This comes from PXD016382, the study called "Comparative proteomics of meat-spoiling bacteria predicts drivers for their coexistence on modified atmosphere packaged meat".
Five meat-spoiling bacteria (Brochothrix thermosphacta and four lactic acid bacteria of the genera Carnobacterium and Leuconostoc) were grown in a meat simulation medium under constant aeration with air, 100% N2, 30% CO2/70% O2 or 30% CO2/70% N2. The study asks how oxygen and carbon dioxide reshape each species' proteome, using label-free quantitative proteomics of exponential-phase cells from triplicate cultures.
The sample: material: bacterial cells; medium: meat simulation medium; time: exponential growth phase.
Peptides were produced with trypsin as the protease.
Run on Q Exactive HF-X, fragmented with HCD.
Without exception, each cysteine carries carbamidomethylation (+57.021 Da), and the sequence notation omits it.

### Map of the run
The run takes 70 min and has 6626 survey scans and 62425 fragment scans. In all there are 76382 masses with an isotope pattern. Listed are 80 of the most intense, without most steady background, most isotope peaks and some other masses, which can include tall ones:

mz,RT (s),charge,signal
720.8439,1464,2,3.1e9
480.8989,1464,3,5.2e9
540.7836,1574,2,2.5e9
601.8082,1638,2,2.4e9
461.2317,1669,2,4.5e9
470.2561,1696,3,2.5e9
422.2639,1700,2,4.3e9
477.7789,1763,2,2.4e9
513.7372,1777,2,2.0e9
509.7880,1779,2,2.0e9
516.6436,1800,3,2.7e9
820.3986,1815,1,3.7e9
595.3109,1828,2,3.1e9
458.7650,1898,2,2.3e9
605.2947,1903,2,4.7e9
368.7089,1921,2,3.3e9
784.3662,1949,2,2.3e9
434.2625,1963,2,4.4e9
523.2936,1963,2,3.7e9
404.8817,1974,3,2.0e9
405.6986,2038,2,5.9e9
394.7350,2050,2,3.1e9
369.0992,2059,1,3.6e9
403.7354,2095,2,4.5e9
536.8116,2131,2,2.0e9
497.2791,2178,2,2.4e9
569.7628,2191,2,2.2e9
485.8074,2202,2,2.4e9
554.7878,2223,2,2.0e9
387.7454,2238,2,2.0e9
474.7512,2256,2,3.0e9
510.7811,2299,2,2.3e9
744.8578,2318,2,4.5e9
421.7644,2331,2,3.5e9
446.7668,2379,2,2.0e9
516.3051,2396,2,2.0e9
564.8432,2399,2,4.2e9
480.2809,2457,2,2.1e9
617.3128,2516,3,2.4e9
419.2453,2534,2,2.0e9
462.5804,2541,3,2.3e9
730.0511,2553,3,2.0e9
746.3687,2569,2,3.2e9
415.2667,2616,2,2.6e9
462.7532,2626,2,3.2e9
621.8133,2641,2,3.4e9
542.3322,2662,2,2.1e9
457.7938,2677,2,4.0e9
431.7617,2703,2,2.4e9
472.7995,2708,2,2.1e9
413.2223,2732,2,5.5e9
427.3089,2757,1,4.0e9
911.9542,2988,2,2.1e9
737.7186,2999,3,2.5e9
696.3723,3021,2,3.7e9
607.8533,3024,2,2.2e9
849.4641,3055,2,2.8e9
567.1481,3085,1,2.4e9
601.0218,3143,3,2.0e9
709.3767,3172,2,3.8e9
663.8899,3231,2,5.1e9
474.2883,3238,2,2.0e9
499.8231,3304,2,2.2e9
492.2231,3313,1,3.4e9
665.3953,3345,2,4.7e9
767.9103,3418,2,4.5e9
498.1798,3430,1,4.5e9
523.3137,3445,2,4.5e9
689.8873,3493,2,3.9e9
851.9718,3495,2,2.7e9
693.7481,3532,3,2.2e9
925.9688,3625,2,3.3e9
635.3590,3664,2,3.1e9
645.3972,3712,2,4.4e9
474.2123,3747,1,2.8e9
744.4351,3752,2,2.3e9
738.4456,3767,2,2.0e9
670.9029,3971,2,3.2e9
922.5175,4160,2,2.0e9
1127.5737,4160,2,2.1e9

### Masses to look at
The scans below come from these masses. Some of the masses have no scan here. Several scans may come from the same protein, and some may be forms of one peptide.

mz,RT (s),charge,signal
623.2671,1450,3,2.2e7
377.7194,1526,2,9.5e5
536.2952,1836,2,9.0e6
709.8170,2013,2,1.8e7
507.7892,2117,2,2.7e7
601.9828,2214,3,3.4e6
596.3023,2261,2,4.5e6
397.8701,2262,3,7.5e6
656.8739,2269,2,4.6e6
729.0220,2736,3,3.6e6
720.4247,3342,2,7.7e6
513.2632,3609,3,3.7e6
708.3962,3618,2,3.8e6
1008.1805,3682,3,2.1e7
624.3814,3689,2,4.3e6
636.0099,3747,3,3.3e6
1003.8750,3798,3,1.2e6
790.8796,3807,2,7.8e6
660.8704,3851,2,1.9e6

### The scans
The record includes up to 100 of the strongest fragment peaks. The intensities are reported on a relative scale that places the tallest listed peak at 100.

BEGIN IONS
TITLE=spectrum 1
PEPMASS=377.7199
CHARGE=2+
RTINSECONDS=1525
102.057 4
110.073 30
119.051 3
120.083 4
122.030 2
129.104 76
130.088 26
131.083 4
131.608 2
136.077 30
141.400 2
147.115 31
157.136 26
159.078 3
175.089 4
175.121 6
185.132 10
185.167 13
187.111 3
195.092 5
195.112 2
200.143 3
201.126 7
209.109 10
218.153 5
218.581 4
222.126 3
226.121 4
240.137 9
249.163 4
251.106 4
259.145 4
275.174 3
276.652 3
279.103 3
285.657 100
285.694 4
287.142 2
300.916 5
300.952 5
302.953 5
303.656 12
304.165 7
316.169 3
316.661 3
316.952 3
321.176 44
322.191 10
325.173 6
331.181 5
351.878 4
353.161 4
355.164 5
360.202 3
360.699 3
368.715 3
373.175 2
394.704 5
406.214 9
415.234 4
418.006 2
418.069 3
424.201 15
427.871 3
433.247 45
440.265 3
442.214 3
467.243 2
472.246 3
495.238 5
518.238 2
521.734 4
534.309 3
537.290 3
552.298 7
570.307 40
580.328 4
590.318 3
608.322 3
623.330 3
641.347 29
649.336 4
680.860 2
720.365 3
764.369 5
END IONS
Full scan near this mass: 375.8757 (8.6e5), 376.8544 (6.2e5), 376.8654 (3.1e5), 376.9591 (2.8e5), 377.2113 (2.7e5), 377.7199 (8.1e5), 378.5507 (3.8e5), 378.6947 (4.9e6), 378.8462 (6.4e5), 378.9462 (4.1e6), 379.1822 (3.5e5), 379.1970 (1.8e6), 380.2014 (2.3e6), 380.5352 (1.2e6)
Assignment: LAHANTK [45%]; or anything else [55%]
Marked peaks: y5^2 285.657 | y1-18 129.104 | y4 433.247 | y6^2 321.176 | y5 570.307 | y1 147.115 | immonium H 110.073 | y6 641.347 | y1-17 130.088 | a2 157.136 | internal-HANT 424.201 | b2 185.132 | b3 322.191 | y5-18 552.298 | a6 580.328 | y4-18 415.234 | b6 608.322 | y5-18^2 276.652 | y6-18 623.330 | b6-18 590.318 | precursor-18^2 368.715

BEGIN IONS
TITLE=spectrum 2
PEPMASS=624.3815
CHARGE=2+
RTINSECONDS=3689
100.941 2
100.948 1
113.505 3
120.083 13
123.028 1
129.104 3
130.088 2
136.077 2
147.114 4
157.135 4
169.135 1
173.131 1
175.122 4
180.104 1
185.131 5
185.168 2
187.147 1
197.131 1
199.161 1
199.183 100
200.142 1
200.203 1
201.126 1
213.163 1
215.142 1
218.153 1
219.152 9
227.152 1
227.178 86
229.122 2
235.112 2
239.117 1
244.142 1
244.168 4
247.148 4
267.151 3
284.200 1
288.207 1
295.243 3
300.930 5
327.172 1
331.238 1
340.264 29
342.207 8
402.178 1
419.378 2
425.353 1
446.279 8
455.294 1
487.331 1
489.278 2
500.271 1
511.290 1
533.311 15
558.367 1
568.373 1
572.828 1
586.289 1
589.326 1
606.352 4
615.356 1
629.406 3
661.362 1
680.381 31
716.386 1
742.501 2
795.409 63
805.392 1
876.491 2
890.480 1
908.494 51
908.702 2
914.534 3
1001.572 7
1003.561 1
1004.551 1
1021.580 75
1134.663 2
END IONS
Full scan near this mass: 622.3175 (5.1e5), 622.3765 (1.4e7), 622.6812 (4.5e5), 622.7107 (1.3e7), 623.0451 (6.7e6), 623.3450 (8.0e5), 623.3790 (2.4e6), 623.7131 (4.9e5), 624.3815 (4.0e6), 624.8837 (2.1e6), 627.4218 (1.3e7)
Assignment: LILLDFSGTLR [99%]
Marked peaks: a2 199.183 | b2 227.178 | y9 1021.580 | y7 795.409 | y8 908.494 | y6 680.381 | b3 340.264 | y5 533.311 | immonium F 120.083 | y4 446.279 | internal-LLD 342.207 | y1 175.122 | internal-FS 235.112 | y10 1134.663 | internal-LD 229.122 | internal-LLDF 489.278 | y9^2 511.290 | internal-TL-28 187.147 | b5 568.373 | y9-18 1003.561 | internal-TL 215.142 | y9-17 1004.551 | y2 288.207 | internal-LD-28 201.126 | y8-18 890.480 | internal-ILLD 455.294 | internal-TL-18 197.131

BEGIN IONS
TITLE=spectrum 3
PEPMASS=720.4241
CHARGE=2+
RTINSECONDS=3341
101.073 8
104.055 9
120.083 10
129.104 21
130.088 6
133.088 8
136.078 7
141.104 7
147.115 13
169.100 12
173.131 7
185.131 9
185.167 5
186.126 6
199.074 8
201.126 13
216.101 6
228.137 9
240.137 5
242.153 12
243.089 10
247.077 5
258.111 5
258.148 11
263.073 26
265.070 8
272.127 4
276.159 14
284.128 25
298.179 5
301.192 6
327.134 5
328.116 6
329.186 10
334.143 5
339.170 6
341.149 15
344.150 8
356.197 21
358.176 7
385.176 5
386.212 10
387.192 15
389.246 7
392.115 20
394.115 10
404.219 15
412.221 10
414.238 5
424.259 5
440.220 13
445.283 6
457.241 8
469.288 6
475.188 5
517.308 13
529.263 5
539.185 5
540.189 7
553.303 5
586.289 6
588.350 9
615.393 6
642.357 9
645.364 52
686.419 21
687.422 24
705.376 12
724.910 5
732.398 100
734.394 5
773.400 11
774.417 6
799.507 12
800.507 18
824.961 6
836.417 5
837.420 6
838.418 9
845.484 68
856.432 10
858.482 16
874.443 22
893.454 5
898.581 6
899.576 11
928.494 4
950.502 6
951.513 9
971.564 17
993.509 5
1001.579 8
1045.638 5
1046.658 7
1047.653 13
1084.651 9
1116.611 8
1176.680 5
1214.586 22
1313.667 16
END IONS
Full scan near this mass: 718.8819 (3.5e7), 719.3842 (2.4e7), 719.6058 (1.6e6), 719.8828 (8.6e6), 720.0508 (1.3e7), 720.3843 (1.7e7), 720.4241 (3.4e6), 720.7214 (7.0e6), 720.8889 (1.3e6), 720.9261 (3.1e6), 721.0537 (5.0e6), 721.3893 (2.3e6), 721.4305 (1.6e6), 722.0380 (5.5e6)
Assignment: LNQLLNEAVNLAK [90%]
Marked peaks: y1-18 129.104 | b3 356.197 | y9 971.564 | y8 858.482 | y2-17 201.126 | y1 147.115 | b2 228.137 | y10 1084.651 | immonium Q 101.073 | y6 615.393 | b3-17 339.170 | y4 445.283 | y1-17 130.088 | b4 469.288
Likely interfering peptide: GKLDDLMTPADGVISGALQEK, charge 3, m/z 720.05; its peaks: b2 186.126 | y2 276.159 | y3 404.219 | b4 414.238 | y4 517.308 | b6 642.357 | y6 645.364 | y7 732.398 | b7 773.400 | y8 845.484 | b8 874.443 | y10 1001.579 | y11 1116.611 | b12 1214.586 | b13 1313.667

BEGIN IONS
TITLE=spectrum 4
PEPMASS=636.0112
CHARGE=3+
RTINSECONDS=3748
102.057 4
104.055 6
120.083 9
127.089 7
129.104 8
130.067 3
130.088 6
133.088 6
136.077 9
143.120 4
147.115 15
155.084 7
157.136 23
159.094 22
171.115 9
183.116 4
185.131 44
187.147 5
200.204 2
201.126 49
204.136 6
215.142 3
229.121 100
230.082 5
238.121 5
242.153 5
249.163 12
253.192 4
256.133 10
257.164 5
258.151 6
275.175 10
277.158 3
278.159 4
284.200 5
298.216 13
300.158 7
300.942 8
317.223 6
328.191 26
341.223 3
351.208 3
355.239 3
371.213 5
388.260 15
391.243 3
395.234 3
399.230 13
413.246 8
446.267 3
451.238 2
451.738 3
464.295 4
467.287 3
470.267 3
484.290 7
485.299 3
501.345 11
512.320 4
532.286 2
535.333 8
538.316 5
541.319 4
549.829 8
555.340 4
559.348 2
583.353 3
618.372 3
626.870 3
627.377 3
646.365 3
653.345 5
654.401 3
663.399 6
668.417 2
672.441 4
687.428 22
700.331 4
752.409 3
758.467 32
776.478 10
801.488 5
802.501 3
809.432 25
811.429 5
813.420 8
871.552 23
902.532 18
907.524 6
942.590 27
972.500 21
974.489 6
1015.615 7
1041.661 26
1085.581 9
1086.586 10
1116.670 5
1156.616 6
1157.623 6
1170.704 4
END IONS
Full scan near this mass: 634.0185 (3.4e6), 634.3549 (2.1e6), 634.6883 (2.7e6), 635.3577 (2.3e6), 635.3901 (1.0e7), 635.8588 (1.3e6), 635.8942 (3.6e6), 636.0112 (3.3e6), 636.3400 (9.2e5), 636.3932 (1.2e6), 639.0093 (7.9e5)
Assignment: NDLDKNIWMLQAFIGK [90%]
Marked peaks: immonium W 159.094 | y1 147.115 | y7 776.478 | immonium F 120.083 | y5 535.333 | y1-18 129.104 | b7 813.420 | y8 907.524 | y3 317.223 | y1-17 130.088 | y2 204.136 | immonium M 104.055 | y6 663.399 | b2 230.082 | b6 700.331 | y4 464.295 | y6-17 646.365
Likely interfering peptide: IALYGVDFLMK, charge 2, m/z 635.36; its peaks: b2 185.131 | y2 278.159 | b3 298.216 | y3 391.243 | y4 538.316 | y5 653.345 | y6 752.409 | y7 809.432 | y8 972.500 | y9 1085.581

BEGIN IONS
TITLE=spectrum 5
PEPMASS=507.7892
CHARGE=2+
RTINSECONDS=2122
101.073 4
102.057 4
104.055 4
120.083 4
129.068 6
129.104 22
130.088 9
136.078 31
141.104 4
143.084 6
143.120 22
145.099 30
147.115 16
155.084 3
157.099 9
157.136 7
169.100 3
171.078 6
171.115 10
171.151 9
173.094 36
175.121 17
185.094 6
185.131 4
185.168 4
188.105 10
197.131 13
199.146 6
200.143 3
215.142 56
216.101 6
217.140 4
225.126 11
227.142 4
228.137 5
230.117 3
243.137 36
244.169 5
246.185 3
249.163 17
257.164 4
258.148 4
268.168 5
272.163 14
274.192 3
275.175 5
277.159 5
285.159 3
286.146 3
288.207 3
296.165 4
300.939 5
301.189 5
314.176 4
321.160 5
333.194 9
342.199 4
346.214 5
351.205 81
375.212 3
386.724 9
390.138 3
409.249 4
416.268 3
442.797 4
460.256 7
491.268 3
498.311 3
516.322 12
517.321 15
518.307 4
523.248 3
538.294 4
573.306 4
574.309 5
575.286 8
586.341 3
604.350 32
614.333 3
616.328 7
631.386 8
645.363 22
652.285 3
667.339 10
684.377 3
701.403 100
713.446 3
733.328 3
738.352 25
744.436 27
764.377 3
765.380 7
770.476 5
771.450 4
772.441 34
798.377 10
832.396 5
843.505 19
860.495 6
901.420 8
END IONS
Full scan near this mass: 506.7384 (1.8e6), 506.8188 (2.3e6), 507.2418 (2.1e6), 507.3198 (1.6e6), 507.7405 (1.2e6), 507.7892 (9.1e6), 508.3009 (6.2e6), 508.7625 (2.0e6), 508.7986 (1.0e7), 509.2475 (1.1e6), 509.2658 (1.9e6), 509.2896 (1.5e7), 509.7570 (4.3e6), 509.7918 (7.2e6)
Assignment: ELAPSTQLR [99%]
Marked peaks: y6 701.403 | y6^2 351.205 | a2 215.142 | b2 243.137 | y7 772.441 | y5 604.350 | y1 175.121 | y4 517.321 | b2-18 225.126 | y7^2 386.724 | b3-18 296.165 | b3 314.176 | immonium Q 101.073 | y6-18^2 342.199 | a1 102.057 | y6-17 684.377 | y3 416.268 | y2 288.207 | internal-PST 286.146 | y5-18 586.341
Likely interfering peptide: TAVVEGLAQK, charge 2, m/z 508.30; its peaks: y1 147.115 | b2 173.094 | b3 272.163 | y2 275.175 | y3 346.214 | y5 516.322 | y6 645.363 | y7 744.436 | y8 843.505

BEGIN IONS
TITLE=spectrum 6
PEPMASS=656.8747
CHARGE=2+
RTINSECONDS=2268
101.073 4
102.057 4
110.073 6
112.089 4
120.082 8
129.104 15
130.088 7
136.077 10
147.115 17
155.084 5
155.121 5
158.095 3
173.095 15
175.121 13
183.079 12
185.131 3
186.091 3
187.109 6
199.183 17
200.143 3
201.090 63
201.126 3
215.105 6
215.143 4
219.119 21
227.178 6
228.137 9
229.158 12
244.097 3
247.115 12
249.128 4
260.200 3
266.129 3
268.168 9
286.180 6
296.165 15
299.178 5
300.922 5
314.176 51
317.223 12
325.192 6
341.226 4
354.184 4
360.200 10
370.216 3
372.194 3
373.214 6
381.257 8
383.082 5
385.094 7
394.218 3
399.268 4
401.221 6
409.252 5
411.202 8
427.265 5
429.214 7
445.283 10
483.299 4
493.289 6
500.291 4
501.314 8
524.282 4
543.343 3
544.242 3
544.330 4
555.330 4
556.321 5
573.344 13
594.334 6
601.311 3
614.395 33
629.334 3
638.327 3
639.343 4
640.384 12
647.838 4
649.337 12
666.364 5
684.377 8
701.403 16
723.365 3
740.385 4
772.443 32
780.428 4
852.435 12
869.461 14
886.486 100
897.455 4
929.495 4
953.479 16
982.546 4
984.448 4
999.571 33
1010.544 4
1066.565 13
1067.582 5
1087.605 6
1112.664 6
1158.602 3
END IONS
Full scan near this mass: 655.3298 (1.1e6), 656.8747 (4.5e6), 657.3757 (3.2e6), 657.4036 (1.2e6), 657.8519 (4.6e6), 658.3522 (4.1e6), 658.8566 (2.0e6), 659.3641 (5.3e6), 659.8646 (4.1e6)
Assignment: EALINAQQQGIK [99%]
Marked peaks: y8 886.486 | b2 201.090 | b3 314.176 | y9 999.571 | y7 772.443 | internal-LI-28 199.183 | y1 147.115 | y6 701.403 | y1-18 129.104 | b3-18 296.165 | a2 173.095 | y8-17 869.461 | y5 573.344 | y3 317.223 | b2-18 183.079 | y4 445.283 | internal-IN 228.137 | y6-17 684.377 | y1-17 130.088 | internal-LI 227.178 | a3 286.180 | y10 1112.664 | b6-18 594.334 | y5-17 556.321 | b4-18 409.252 | b4 427.265 | internal-INA 299.178 | a4 399.268 | b5-17 524.282 | a1 102.057 | immonium Q 101.073 | y9-17 982.546 | y9^2 500.291 | internal-LIN 341.226 | internal-AL 185.131 | internal-NA 186.091 | internal-IN-28 200.143 | y2 260.200 | internal-NA-28 158.095

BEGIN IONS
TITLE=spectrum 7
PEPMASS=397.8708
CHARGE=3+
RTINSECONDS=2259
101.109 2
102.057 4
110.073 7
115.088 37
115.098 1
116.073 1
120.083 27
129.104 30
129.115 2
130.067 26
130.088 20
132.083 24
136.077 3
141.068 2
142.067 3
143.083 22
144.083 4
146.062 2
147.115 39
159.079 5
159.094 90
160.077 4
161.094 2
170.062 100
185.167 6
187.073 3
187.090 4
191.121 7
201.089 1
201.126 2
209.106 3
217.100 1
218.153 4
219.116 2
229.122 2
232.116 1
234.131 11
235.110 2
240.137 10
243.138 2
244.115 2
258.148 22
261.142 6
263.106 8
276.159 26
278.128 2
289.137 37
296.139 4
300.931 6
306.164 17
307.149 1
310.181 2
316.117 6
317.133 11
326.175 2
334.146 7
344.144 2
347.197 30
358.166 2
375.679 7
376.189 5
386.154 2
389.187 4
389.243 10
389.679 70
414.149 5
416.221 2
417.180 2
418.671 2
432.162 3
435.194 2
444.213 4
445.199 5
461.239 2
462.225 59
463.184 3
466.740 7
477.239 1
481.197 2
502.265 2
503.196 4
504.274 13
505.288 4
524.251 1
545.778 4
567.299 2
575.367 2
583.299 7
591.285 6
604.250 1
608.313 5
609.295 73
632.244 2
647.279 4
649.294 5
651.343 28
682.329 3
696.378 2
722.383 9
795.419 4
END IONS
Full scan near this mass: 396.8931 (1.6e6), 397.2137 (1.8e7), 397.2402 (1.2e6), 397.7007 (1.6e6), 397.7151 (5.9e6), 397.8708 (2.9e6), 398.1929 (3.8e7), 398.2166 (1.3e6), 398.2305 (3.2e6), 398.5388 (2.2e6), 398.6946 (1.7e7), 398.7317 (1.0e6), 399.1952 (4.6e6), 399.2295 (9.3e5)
Assignment: TSAHLDYWAK [99%]
Marked peaks: immonium W 159.094 | y1 147.115 | y1-18 129.104 | y1-17 130.088 | immonium H 110.073 | y7^2 466.740 | y6 795.419 | y9^2 545.778 | y2 218.153 | immonium Y 136.077 | y5 682.329 | a2 161.094 | y2-17 201.126 | y4 567.299 | y8^2 502.265 | immonium K 101.109
Likely interfering peptide: AAFDIEK, charge 2, m/z 397.21; its peaks: b2 143.083 | y2 276.159 | y3 389.243 | y4 504.274 | y5 651.343 | y6 722.383

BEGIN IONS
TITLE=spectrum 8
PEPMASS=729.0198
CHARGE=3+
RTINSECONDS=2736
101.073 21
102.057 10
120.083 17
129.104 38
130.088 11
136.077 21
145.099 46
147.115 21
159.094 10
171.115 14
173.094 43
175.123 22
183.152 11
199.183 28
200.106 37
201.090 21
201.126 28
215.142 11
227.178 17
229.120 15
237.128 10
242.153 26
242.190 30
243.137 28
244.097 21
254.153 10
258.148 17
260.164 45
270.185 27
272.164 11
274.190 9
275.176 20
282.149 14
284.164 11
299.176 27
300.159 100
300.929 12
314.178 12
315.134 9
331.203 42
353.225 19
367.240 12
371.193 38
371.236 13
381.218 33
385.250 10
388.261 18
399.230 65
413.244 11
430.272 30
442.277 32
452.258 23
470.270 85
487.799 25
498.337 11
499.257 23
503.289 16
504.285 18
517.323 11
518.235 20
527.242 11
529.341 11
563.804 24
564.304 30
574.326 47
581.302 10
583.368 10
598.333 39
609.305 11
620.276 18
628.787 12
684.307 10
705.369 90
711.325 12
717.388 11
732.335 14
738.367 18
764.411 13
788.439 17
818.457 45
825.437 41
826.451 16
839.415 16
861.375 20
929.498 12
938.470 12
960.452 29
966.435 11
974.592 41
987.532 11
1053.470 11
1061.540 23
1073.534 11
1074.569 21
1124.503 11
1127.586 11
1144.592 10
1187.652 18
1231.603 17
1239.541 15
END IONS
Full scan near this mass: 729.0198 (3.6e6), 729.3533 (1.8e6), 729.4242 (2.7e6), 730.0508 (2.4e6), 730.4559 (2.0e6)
Assignment: TAEGLHENNSADQLMADIQK [99%]
Marked peaks: internal-EGL 300.159 | y6 705.369 | y5 574.326 | a2 145.099 | y7 818.457 | b2 173.094 | y1-18 129.104 | y9 1061.540 | y1 147.115 | immonium Q 101.073 | y2 275.176 | b10-18^2 518.235 | b12^2 620.276 | y3 388.261 | y2-17 258.148 | y4 503.289 | b12 1239.541 | internal-EGL-18 282.149 | b14-17^2 732.335 | y3-17 371.236 | y8-17 929.498 | b9 966.435 | b10^2 527.242 | b10 1053.470 | b11 1124.503 | y1-17 130.088 | b6 609.305 | immonium E 102.057 | b13^2 684.307 | internal-ADQ 315.134

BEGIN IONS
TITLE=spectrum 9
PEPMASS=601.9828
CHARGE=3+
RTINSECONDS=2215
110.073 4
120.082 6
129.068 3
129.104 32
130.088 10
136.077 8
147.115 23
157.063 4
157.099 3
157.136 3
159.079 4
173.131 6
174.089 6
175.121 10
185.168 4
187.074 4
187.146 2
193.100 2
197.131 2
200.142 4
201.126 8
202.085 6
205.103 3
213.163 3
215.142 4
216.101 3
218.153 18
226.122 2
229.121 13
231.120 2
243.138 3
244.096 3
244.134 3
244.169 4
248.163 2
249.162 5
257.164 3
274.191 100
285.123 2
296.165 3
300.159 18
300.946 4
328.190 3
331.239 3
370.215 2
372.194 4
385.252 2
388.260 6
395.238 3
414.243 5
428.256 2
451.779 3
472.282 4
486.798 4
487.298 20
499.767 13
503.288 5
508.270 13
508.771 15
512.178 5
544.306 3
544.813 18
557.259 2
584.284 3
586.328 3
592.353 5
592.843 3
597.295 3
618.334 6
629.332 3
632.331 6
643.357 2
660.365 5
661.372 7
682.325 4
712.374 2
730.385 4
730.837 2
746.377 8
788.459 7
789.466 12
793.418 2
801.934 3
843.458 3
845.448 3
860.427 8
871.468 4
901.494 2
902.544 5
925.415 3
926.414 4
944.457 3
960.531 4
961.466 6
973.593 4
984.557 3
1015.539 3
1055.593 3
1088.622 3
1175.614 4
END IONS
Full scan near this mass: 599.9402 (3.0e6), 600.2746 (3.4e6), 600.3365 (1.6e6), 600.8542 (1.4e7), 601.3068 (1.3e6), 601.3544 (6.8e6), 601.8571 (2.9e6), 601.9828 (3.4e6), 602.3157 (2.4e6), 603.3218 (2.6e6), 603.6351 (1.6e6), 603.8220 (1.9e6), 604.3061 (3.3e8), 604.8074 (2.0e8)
Assignment: NSADKITLTNNEDGIAK [99%]
Marked peaks: y1-18 129.104 | y1 147.115 | y2 218.153 | y1-17 130.088 | y7 746.377 | y8 860.427 | y2-17 201.126 | b2 202.085 | y9 961.466 | a2 174.089 | y4 388.260 | y6 632.331 | y5 503.288 | b7 730.385 | y2-18 200.142 | y11 1175.614 | y15^2 801.934 | y3 331.239 | b8 843.458 | b6 629.332 | y9-17 944.457 | y16^2 845.448 | b7-18 712.374 | y15-17^2 793.418 | internal-ADKI 428.256

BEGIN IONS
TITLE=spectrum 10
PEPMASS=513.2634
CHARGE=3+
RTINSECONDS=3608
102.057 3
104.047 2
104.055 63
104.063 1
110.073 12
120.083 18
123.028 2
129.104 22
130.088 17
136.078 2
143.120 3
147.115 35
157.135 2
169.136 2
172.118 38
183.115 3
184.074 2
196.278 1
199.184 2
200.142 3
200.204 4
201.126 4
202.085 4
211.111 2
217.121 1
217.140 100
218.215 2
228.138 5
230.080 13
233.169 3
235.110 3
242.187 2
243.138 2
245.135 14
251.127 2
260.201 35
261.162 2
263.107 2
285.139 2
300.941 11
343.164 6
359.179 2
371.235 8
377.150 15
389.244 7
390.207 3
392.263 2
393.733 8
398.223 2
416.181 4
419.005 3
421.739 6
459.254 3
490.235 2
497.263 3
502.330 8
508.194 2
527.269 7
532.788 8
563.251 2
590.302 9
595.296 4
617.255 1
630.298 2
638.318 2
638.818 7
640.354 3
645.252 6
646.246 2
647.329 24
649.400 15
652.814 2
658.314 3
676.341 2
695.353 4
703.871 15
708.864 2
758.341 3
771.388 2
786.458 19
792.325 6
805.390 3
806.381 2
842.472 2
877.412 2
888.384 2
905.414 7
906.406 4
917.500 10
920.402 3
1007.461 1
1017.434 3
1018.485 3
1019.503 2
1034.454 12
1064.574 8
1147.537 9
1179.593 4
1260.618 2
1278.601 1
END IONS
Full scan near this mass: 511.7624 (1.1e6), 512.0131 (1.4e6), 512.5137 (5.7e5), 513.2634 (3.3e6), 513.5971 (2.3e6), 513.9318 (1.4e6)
Assignment: MLNDFMHFIEIK [99%]
Marked peaks: a2 217.140 | immonium M 104.055 | y2 260.201 | y1 147.115 | y10^2 647.329 | y1-18 129.104 | y6 786.458 | immonium F 120.083 | y1-17 130.088 | internal-NDF 377.150 | y5 649.400 | y11^2 703.871 | b2 245.135 | internal-ND 230.080 | immonium H 110.073 | y7 917.500 | y9^2 590.302 | y8^2 532.788 | y4 502.330 | y6^2 393.733 | y3-18 371.235 | y8 1064.574 | y3 389.244 | y10-17^2 638.818 | internal-HFIE 527.269 | internal-LND 343.164 | internal-LN 228.138 | internal-FMH 416.181 | internal-ND-28 202.085 | y11-17^2 695.353 | y9 1179.593 | internal-LN-28 200.142 | internal-DF-28 235.110 | y7^2 459.254 | internal-FIE 390.207 | internal-FI-28 233.169 | immonium E 102.057 | internal-HF 285.139 | y2-18 242.187 | internal-FI 261.162 | internal-FMHF 563.251 | internal-DF 263.107 | internal-HFI 398.223 | internal-LNDF 490.235 | y10-18^2 638.318 | b3 359.179 | internal-NDFM 508.194 | internal-IE 243.138

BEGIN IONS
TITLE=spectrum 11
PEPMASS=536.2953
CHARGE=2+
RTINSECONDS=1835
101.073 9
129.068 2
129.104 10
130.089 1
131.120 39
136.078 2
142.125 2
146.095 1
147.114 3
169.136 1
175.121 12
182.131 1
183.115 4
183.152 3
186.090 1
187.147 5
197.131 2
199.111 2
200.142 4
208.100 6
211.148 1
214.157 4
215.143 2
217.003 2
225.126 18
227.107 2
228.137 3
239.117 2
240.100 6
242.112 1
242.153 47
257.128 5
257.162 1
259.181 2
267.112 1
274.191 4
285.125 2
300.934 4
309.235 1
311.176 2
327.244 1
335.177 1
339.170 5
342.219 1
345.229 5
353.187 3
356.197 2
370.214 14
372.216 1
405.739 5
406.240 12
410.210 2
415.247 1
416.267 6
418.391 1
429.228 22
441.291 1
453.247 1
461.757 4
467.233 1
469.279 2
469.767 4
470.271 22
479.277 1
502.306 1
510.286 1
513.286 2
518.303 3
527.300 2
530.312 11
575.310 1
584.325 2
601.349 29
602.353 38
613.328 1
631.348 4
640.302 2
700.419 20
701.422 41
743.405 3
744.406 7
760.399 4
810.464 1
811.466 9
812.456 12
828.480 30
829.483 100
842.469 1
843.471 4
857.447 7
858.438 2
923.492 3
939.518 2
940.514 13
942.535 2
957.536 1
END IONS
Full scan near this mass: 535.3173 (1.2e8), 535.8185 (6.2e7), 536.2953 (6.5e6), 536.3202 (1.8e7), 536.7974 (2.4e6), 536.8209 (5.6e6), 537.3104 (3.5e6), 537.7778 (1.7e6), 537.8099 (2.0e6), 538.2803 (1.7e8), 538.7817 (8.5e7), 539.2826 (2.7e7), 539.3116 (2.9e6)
Assignment: LTPEEANVAK [90%]
Marked peaks: y8^2 429.228 | y1-18 129.104 | y8 857.447 | a2 187.147 | y2-18 200.142 | y6 631.348 | y7 760.399 | y1 147.114 | b2 215.143 | b2-18 197.131 | y1-17 130.089 | y5 502.306 | y6-18 613.328
Likely interfering peptide: LQQVANAAVR, charge 2, m/z 535.32; its peaks: y1 175.121 | b2 242.153 | y2 274.191 | y3 345.229 | b3 370.214 | y4 416.267 | y5 530.312 | y6 601.349 | y7 700.419 | y8 828.480

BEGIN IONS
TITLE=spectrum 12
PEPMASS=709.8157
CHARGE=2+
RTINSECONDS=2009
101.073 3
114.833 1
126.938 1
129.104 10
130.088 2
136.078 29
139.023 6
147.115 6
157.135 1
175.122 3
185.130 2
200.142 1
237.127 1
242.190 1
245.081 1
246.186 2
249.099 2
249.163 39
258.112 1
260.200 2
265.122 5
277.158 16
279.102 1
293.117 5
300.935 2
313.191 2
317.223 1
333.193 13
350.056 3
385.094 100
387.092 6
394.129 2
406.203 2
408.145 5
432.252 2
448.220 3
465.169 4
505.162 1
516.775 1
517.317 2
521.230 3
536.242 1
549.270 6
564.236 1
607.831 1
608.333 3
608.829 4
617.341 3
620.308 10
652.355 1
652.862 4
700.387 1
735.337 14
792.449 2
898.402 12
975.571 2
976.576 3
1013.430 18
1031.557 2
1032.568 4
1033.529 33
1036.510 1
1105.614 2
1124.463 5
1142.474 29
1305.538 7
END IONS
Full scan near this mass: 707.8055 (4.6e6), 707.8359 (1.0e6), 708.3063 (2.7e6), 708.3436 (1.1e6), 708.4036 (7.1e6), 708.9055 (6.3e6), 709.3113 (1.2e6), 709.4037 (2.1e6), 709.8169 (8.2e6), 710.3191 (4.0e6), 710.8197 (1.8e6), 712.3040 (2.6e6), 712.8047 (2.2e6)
Assignment: IYEDYDATDGTR [99%]
Marked peaks: a2 249.163 | immonium Y 136.078 | y10 1142.474 | y9 1013.430 | b2 277.158 | y7 735.337 | y3 333.193 | y8 898.402 | y6 620.308 | y11 1305.538 | y5 549.270 | internal-YED 408.145 | internal-YE 293.117 | y10-18 1124.463 | internal-YE-28 265.122 | internal-DYDA 465.169 | y4 448.220 | b4 521.230 | y1 175.122 | internal-DYD 394.129 | b3 406.203 | internal-DY 279.102 | internal-ED 245.081

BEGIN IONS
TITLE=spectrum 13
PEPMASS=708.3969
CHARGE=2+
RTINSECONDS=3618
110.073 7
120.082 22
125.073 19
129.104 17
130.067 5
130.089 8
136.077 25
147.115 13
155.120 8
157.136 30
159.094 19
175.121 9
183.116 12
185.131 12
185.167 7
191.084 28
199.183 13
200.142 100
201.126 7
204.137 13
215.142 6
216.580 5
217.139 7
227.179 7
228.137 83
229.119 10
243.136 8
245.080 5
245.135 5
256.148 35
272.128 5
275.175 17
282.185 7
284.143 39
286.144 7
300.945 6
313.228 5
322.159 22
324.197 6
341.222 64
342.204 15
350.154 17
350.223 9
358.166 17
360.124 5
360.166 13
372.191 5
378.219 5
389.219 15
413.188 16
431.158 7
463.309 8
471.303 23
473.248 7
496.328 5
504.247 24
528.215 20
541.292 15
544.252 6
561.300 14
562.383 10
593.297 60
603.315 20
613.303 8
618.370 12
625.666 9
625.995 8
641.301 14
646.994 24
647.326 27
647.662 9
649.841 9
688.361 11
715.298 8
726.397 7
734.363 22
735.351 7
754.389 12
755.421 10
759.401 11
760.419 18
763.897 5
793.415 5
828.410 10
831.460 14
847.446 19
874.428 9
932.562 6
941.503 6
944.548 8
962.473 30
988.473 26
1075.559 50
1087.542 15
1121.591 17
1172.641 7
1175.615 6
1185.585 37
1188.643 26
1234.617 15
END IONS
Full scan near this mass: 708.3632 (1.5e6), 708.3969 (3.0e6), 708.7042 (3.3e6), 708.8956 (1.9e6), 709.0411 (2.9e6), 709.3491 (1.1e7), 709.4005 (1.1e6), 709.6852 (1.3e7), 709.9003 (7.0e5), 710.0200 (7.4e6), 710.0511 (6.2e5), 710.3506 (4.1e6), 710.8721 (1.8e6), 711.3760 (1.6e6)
Assignment: NLILDLMVDNQK [90%]
Marked peaks: a2 200.142 | b2 228.137 | b3 341.222 | y9 1075.559 | y8 962.473 | y10 1188.643 | y4 504.247 | y6 734.363 | y5 603.315 | y7 847.446 | y1-18 129.104 | y2 275.175 | internal-ILD 342.204 | y3 389.219 | y1 147.115 | y1-17 130.089 | internal-LDLM 473.248 | b3-17 324.197 | y3-17 372.191 | a3 313.228
Likely interfering peptide: YWASLGDVFVNDAFGTAHR, charge 3, m/z 709.35; its peaks: y1 175.121 | b2 350.154 | y5 541.292 | y6 688.361 | y7 759.401 | y8 874.428 | y9 988.473 | y10 1087.542 | y11 1234.617

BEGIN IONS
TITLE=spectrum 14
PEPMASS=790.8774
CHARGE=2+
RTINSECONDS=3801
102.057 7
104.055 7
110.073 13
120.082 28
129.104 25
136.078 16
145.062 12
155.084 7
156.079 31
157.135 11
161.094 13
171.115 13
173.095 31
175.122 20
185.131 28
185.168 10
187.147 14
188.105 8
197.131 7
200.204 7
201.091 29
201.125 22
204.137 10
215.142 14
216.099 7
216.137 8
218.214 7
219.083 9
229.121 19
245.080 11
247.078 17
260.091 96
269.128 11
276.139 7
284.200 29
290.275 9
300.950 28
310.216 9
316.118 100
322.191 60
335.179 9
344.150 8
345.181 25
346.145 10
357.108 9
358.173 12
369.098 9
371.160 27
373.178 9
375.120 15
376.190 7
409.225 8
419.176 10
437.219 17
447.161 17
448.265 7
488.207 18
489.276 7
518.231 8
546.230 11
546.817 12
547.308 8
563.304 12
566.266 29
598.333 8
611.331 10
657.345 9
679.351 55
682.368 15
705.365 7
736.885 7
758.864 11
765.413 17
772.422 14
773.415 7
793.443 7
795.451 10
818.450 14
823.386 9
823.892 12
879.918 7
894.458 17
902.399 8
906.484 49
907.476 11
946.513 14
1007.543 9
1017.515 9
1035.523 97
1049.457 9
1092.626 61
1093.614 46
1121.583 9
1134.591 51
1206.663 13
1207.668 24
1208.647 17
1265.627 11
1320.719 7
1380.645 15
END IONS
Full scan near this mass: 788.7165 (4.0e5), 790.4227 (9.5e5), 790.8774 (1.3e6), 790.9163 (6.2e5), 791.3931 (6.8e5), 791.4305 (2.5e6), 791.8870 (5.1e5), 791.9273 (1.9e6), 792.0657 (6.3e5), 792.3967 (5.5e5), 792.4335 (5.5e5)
Assignment: AEDMVENIIEDFR [99%]
Marked peaks: b3 316.118 | y8 1035.523 | y2 322.191 | y5 679.351 | y9 1134.591 | y7 906.484 | a2 173.095 | b2 201.091 | y4 566.266 | immonium F 120.082 | y1 175.122 | y3 437.219 | b4 447.161 | b5 546.230 | y10 1265.627 | internal-DMV 346.145 | y8-18 1017.515 | b8 902.399 | immonium E 102.057 | immonium M 104.055
Likely interfering peptide: SGDIDPSLIAYLMGK, charge 2, m/z 790.42; its peaks: b2 145.062 | y2 204.137 | b3 260.091 | y3 335.179 | b4 373.178 | y4 448.265 | b5 488.207 | y5 611.331 | y6 682.368 | y7 795.451 | y10 1092.626

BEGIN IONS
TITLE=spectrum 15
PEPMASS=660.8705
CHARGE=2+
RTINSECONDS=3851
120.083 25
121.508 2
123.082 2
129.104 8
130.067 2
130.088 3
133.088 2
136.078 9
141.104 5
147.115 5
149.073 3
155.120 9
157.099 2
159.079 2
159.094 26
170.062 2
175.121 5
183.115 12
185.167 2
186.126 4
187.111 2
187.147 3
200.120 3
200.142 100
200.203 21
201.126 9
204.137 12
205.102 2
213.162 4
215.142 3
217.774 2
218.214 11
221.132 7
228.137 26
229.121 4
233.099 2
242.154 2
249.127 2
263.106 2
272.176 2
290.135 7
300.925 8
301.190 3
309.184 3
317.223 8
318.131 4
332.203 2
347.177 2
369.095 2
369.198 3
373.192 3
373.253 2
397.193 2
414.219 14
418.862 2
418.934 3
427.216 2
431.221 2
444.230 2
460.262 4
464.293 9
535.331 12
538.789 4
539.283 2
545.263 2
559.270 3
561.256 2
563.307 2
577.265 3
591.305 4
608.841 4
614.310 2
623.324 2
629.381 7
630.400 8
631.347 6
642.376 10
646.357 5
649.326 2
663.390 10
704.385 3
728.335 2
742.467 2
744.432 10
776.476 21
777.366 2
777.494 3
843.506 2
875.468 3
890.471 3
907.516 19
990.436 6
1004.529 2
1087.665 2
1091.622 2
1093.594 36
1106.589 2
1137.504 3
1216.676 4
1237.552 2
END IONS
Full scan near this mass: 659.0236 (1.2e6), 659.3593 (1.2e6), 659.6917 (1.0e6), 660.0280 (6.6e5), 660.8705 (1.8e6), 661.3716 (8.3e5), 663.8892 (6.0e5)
Compared with scan 4, the neutral mass is about 585.29 Da lighter. Shared peaks include scan 4's y1, y2, y3, y4, y5, y6, y7 and y8. Shifted by that mass: scan 4's b7 to 228.137 (b2 here).
Assignment: NIWMLQAFIGK [99%]
Marked peaks: a2 200.142 | y9 1093.594 | immonium W 159.094 | b2 228.137 | immonium F 120.083 | y7 776.476 | y8 907.516 | b3 414.219 | y2 204.137 | y5 535.331 | y6 663.390 | y4 464.293 | y1-18 129.104 | y3 317.223 | internal-WM-28 290.135 | y1 147.115 | y9-17^2 538.789 | internal-WM 318.131 | internal-LQAF 460.262 | y2-18 186.126 | y1-17 130.088 | internal-MLQ 373.192 | internal-LQ 242.154 | b3-17 397.193 | b4 545.263 | internal-MLQA 444.230 | internal-QAF 347.177 | y6^2 332.203 | y2-17 187.111

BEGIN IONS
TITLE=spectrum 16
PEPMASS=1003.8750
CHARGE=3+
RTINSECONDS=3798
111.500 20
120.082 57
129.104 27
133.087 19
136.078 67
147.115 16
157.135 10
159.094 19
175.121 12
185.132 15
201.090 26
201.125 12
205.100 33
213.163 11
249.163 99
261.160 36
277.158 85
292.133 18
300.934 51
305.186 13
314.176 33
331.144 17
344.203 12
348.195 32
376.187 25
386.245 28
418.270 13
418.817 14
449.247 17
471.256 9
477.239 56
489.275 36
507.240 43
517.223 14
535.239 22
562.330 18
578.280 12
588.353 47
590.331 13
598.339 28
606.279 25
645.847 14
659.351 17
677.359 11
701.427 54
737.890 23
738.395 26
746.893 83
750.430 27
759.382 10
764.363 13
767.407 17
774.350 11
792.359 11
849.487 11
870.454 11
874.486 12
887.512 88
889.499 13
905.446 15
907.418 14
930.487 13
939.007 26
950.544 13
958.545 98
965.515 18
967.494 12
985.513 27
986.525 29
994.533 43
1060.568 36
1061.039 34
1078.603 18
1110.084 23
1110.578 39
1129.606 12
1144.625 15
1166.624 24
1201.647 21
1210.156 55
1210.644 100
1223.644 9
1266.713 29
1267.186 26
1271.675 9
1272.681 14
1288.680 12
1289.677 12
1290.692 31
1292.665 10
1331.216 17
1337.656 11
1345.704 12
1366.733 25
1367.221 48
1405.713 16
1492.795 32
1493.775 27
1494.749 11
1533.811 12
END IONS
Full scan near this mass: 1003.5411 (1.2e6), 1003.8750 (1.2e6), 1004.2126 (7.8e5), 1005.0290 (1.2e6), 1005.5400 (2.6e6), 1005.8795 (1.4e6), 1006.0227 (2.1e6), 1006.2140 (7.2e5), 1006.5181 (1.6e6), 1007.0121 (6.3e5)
Assignment: none found

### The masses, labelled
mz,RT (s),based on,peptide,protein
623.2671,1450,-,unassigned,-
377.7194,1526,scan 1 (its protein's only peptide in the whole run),LAHANTK (only a guess),"smc, if the peptide is right (rests on one peptide)"
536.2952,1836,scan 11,LTPEEANVAK,PBP1A family penicillin-binding protein (A0AAW9JZI9)
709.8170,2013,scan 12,IYEDYDATDGTR,DUF488 family protein (A0AAW9JS10)
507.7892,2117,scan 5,ELAPSTQLR,DUF488 family protein (A0AAW9JS10)
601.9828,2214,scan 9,NSADKITLTNNEDGIAK,Cof-type HAD-IIB family hydrolase (A0AAW9K410)
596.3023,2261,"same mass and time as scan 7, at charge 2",TSAHLDYWAK,DUF488 family protein (A0AAW9JS10)
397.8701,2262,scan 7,TSAHLDYWAK,DUF488 family protein (A0AAW9JS10)
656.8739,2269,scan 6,EALINAQQQGIK,Cof-type HAD-IIB family hydrolase (A0AAW9K410)
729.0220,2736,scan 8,TAEGLHENNSADQLMADIQK,Aromatic acid exporter family protein (A0AAW9JLG8)
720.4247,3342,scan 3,LNQLLNEAVNLAK,Aromatic acid exporter family protein (A0AAW9JLG8)
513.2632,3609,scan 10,MLNDFMHFIEIK,Aromatic acid exporter family protein (A0AAW9JLG8)
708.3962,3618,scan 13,NLILDLMVDNQK,PBP1A family penicillin-binding protein (A0AAW9JZI9)
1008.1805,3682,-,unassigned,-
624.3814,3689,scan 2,LILLDFSGTLR,Aromatic acid exporter family protein (A0AAW9JLG8)
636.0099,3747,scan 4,NDLDKNIWMLQAFIGK,DNA starvation/stationary phase protection protein (A0AB35G0D5)
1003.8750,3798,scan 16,unassigned,-
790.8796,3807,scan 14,AEDMVENIIEDFR,DNA starvation/stationary phase protection protein (A0AB35G0D5)
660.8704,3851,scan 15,NIWMLQAFIGK,DNA starvation/stationary phase protection protein (A0AB35G0D5)

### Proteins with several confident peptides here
- Scans 2, 3, 8 and 10: 4 peptides of Aromatic acid exporter family protein (RAK27_01040, A0AAW9JLG8). These scans cover residues 171-181, 196-208, 263-282 and 308-319 of its 334 residues.
- Scans 4, 14 and 15: 3 peptides of DNA starvation/stationary phase protection protein (KII88_06740, A0AB35G0D5, Leuconostoc gelidum). These scans cover residues 119-131 and 161-176 of its 190 residues.
- Scans 5, 7 and 12: 3 peptides of DUF488 family protein (RAK27_06525, A0AAW9JS10). These scans cover residues 7-18 and 32-50 of its 126 residues.
- Scans 6 and 9: 2 peptides of Cof-type HAD-IIB family hydrolase (RAK27_00215, A0AAW9K410). These scans cover residues 27-38 and 257-273 of its 279 residues.
- Scans 11 and 13: 2 peptides of PBP1A family penicillin-binding protein (RAK27_15570, A0AAW9JZI9). These scans cover residues 256-277 of its 708 residues.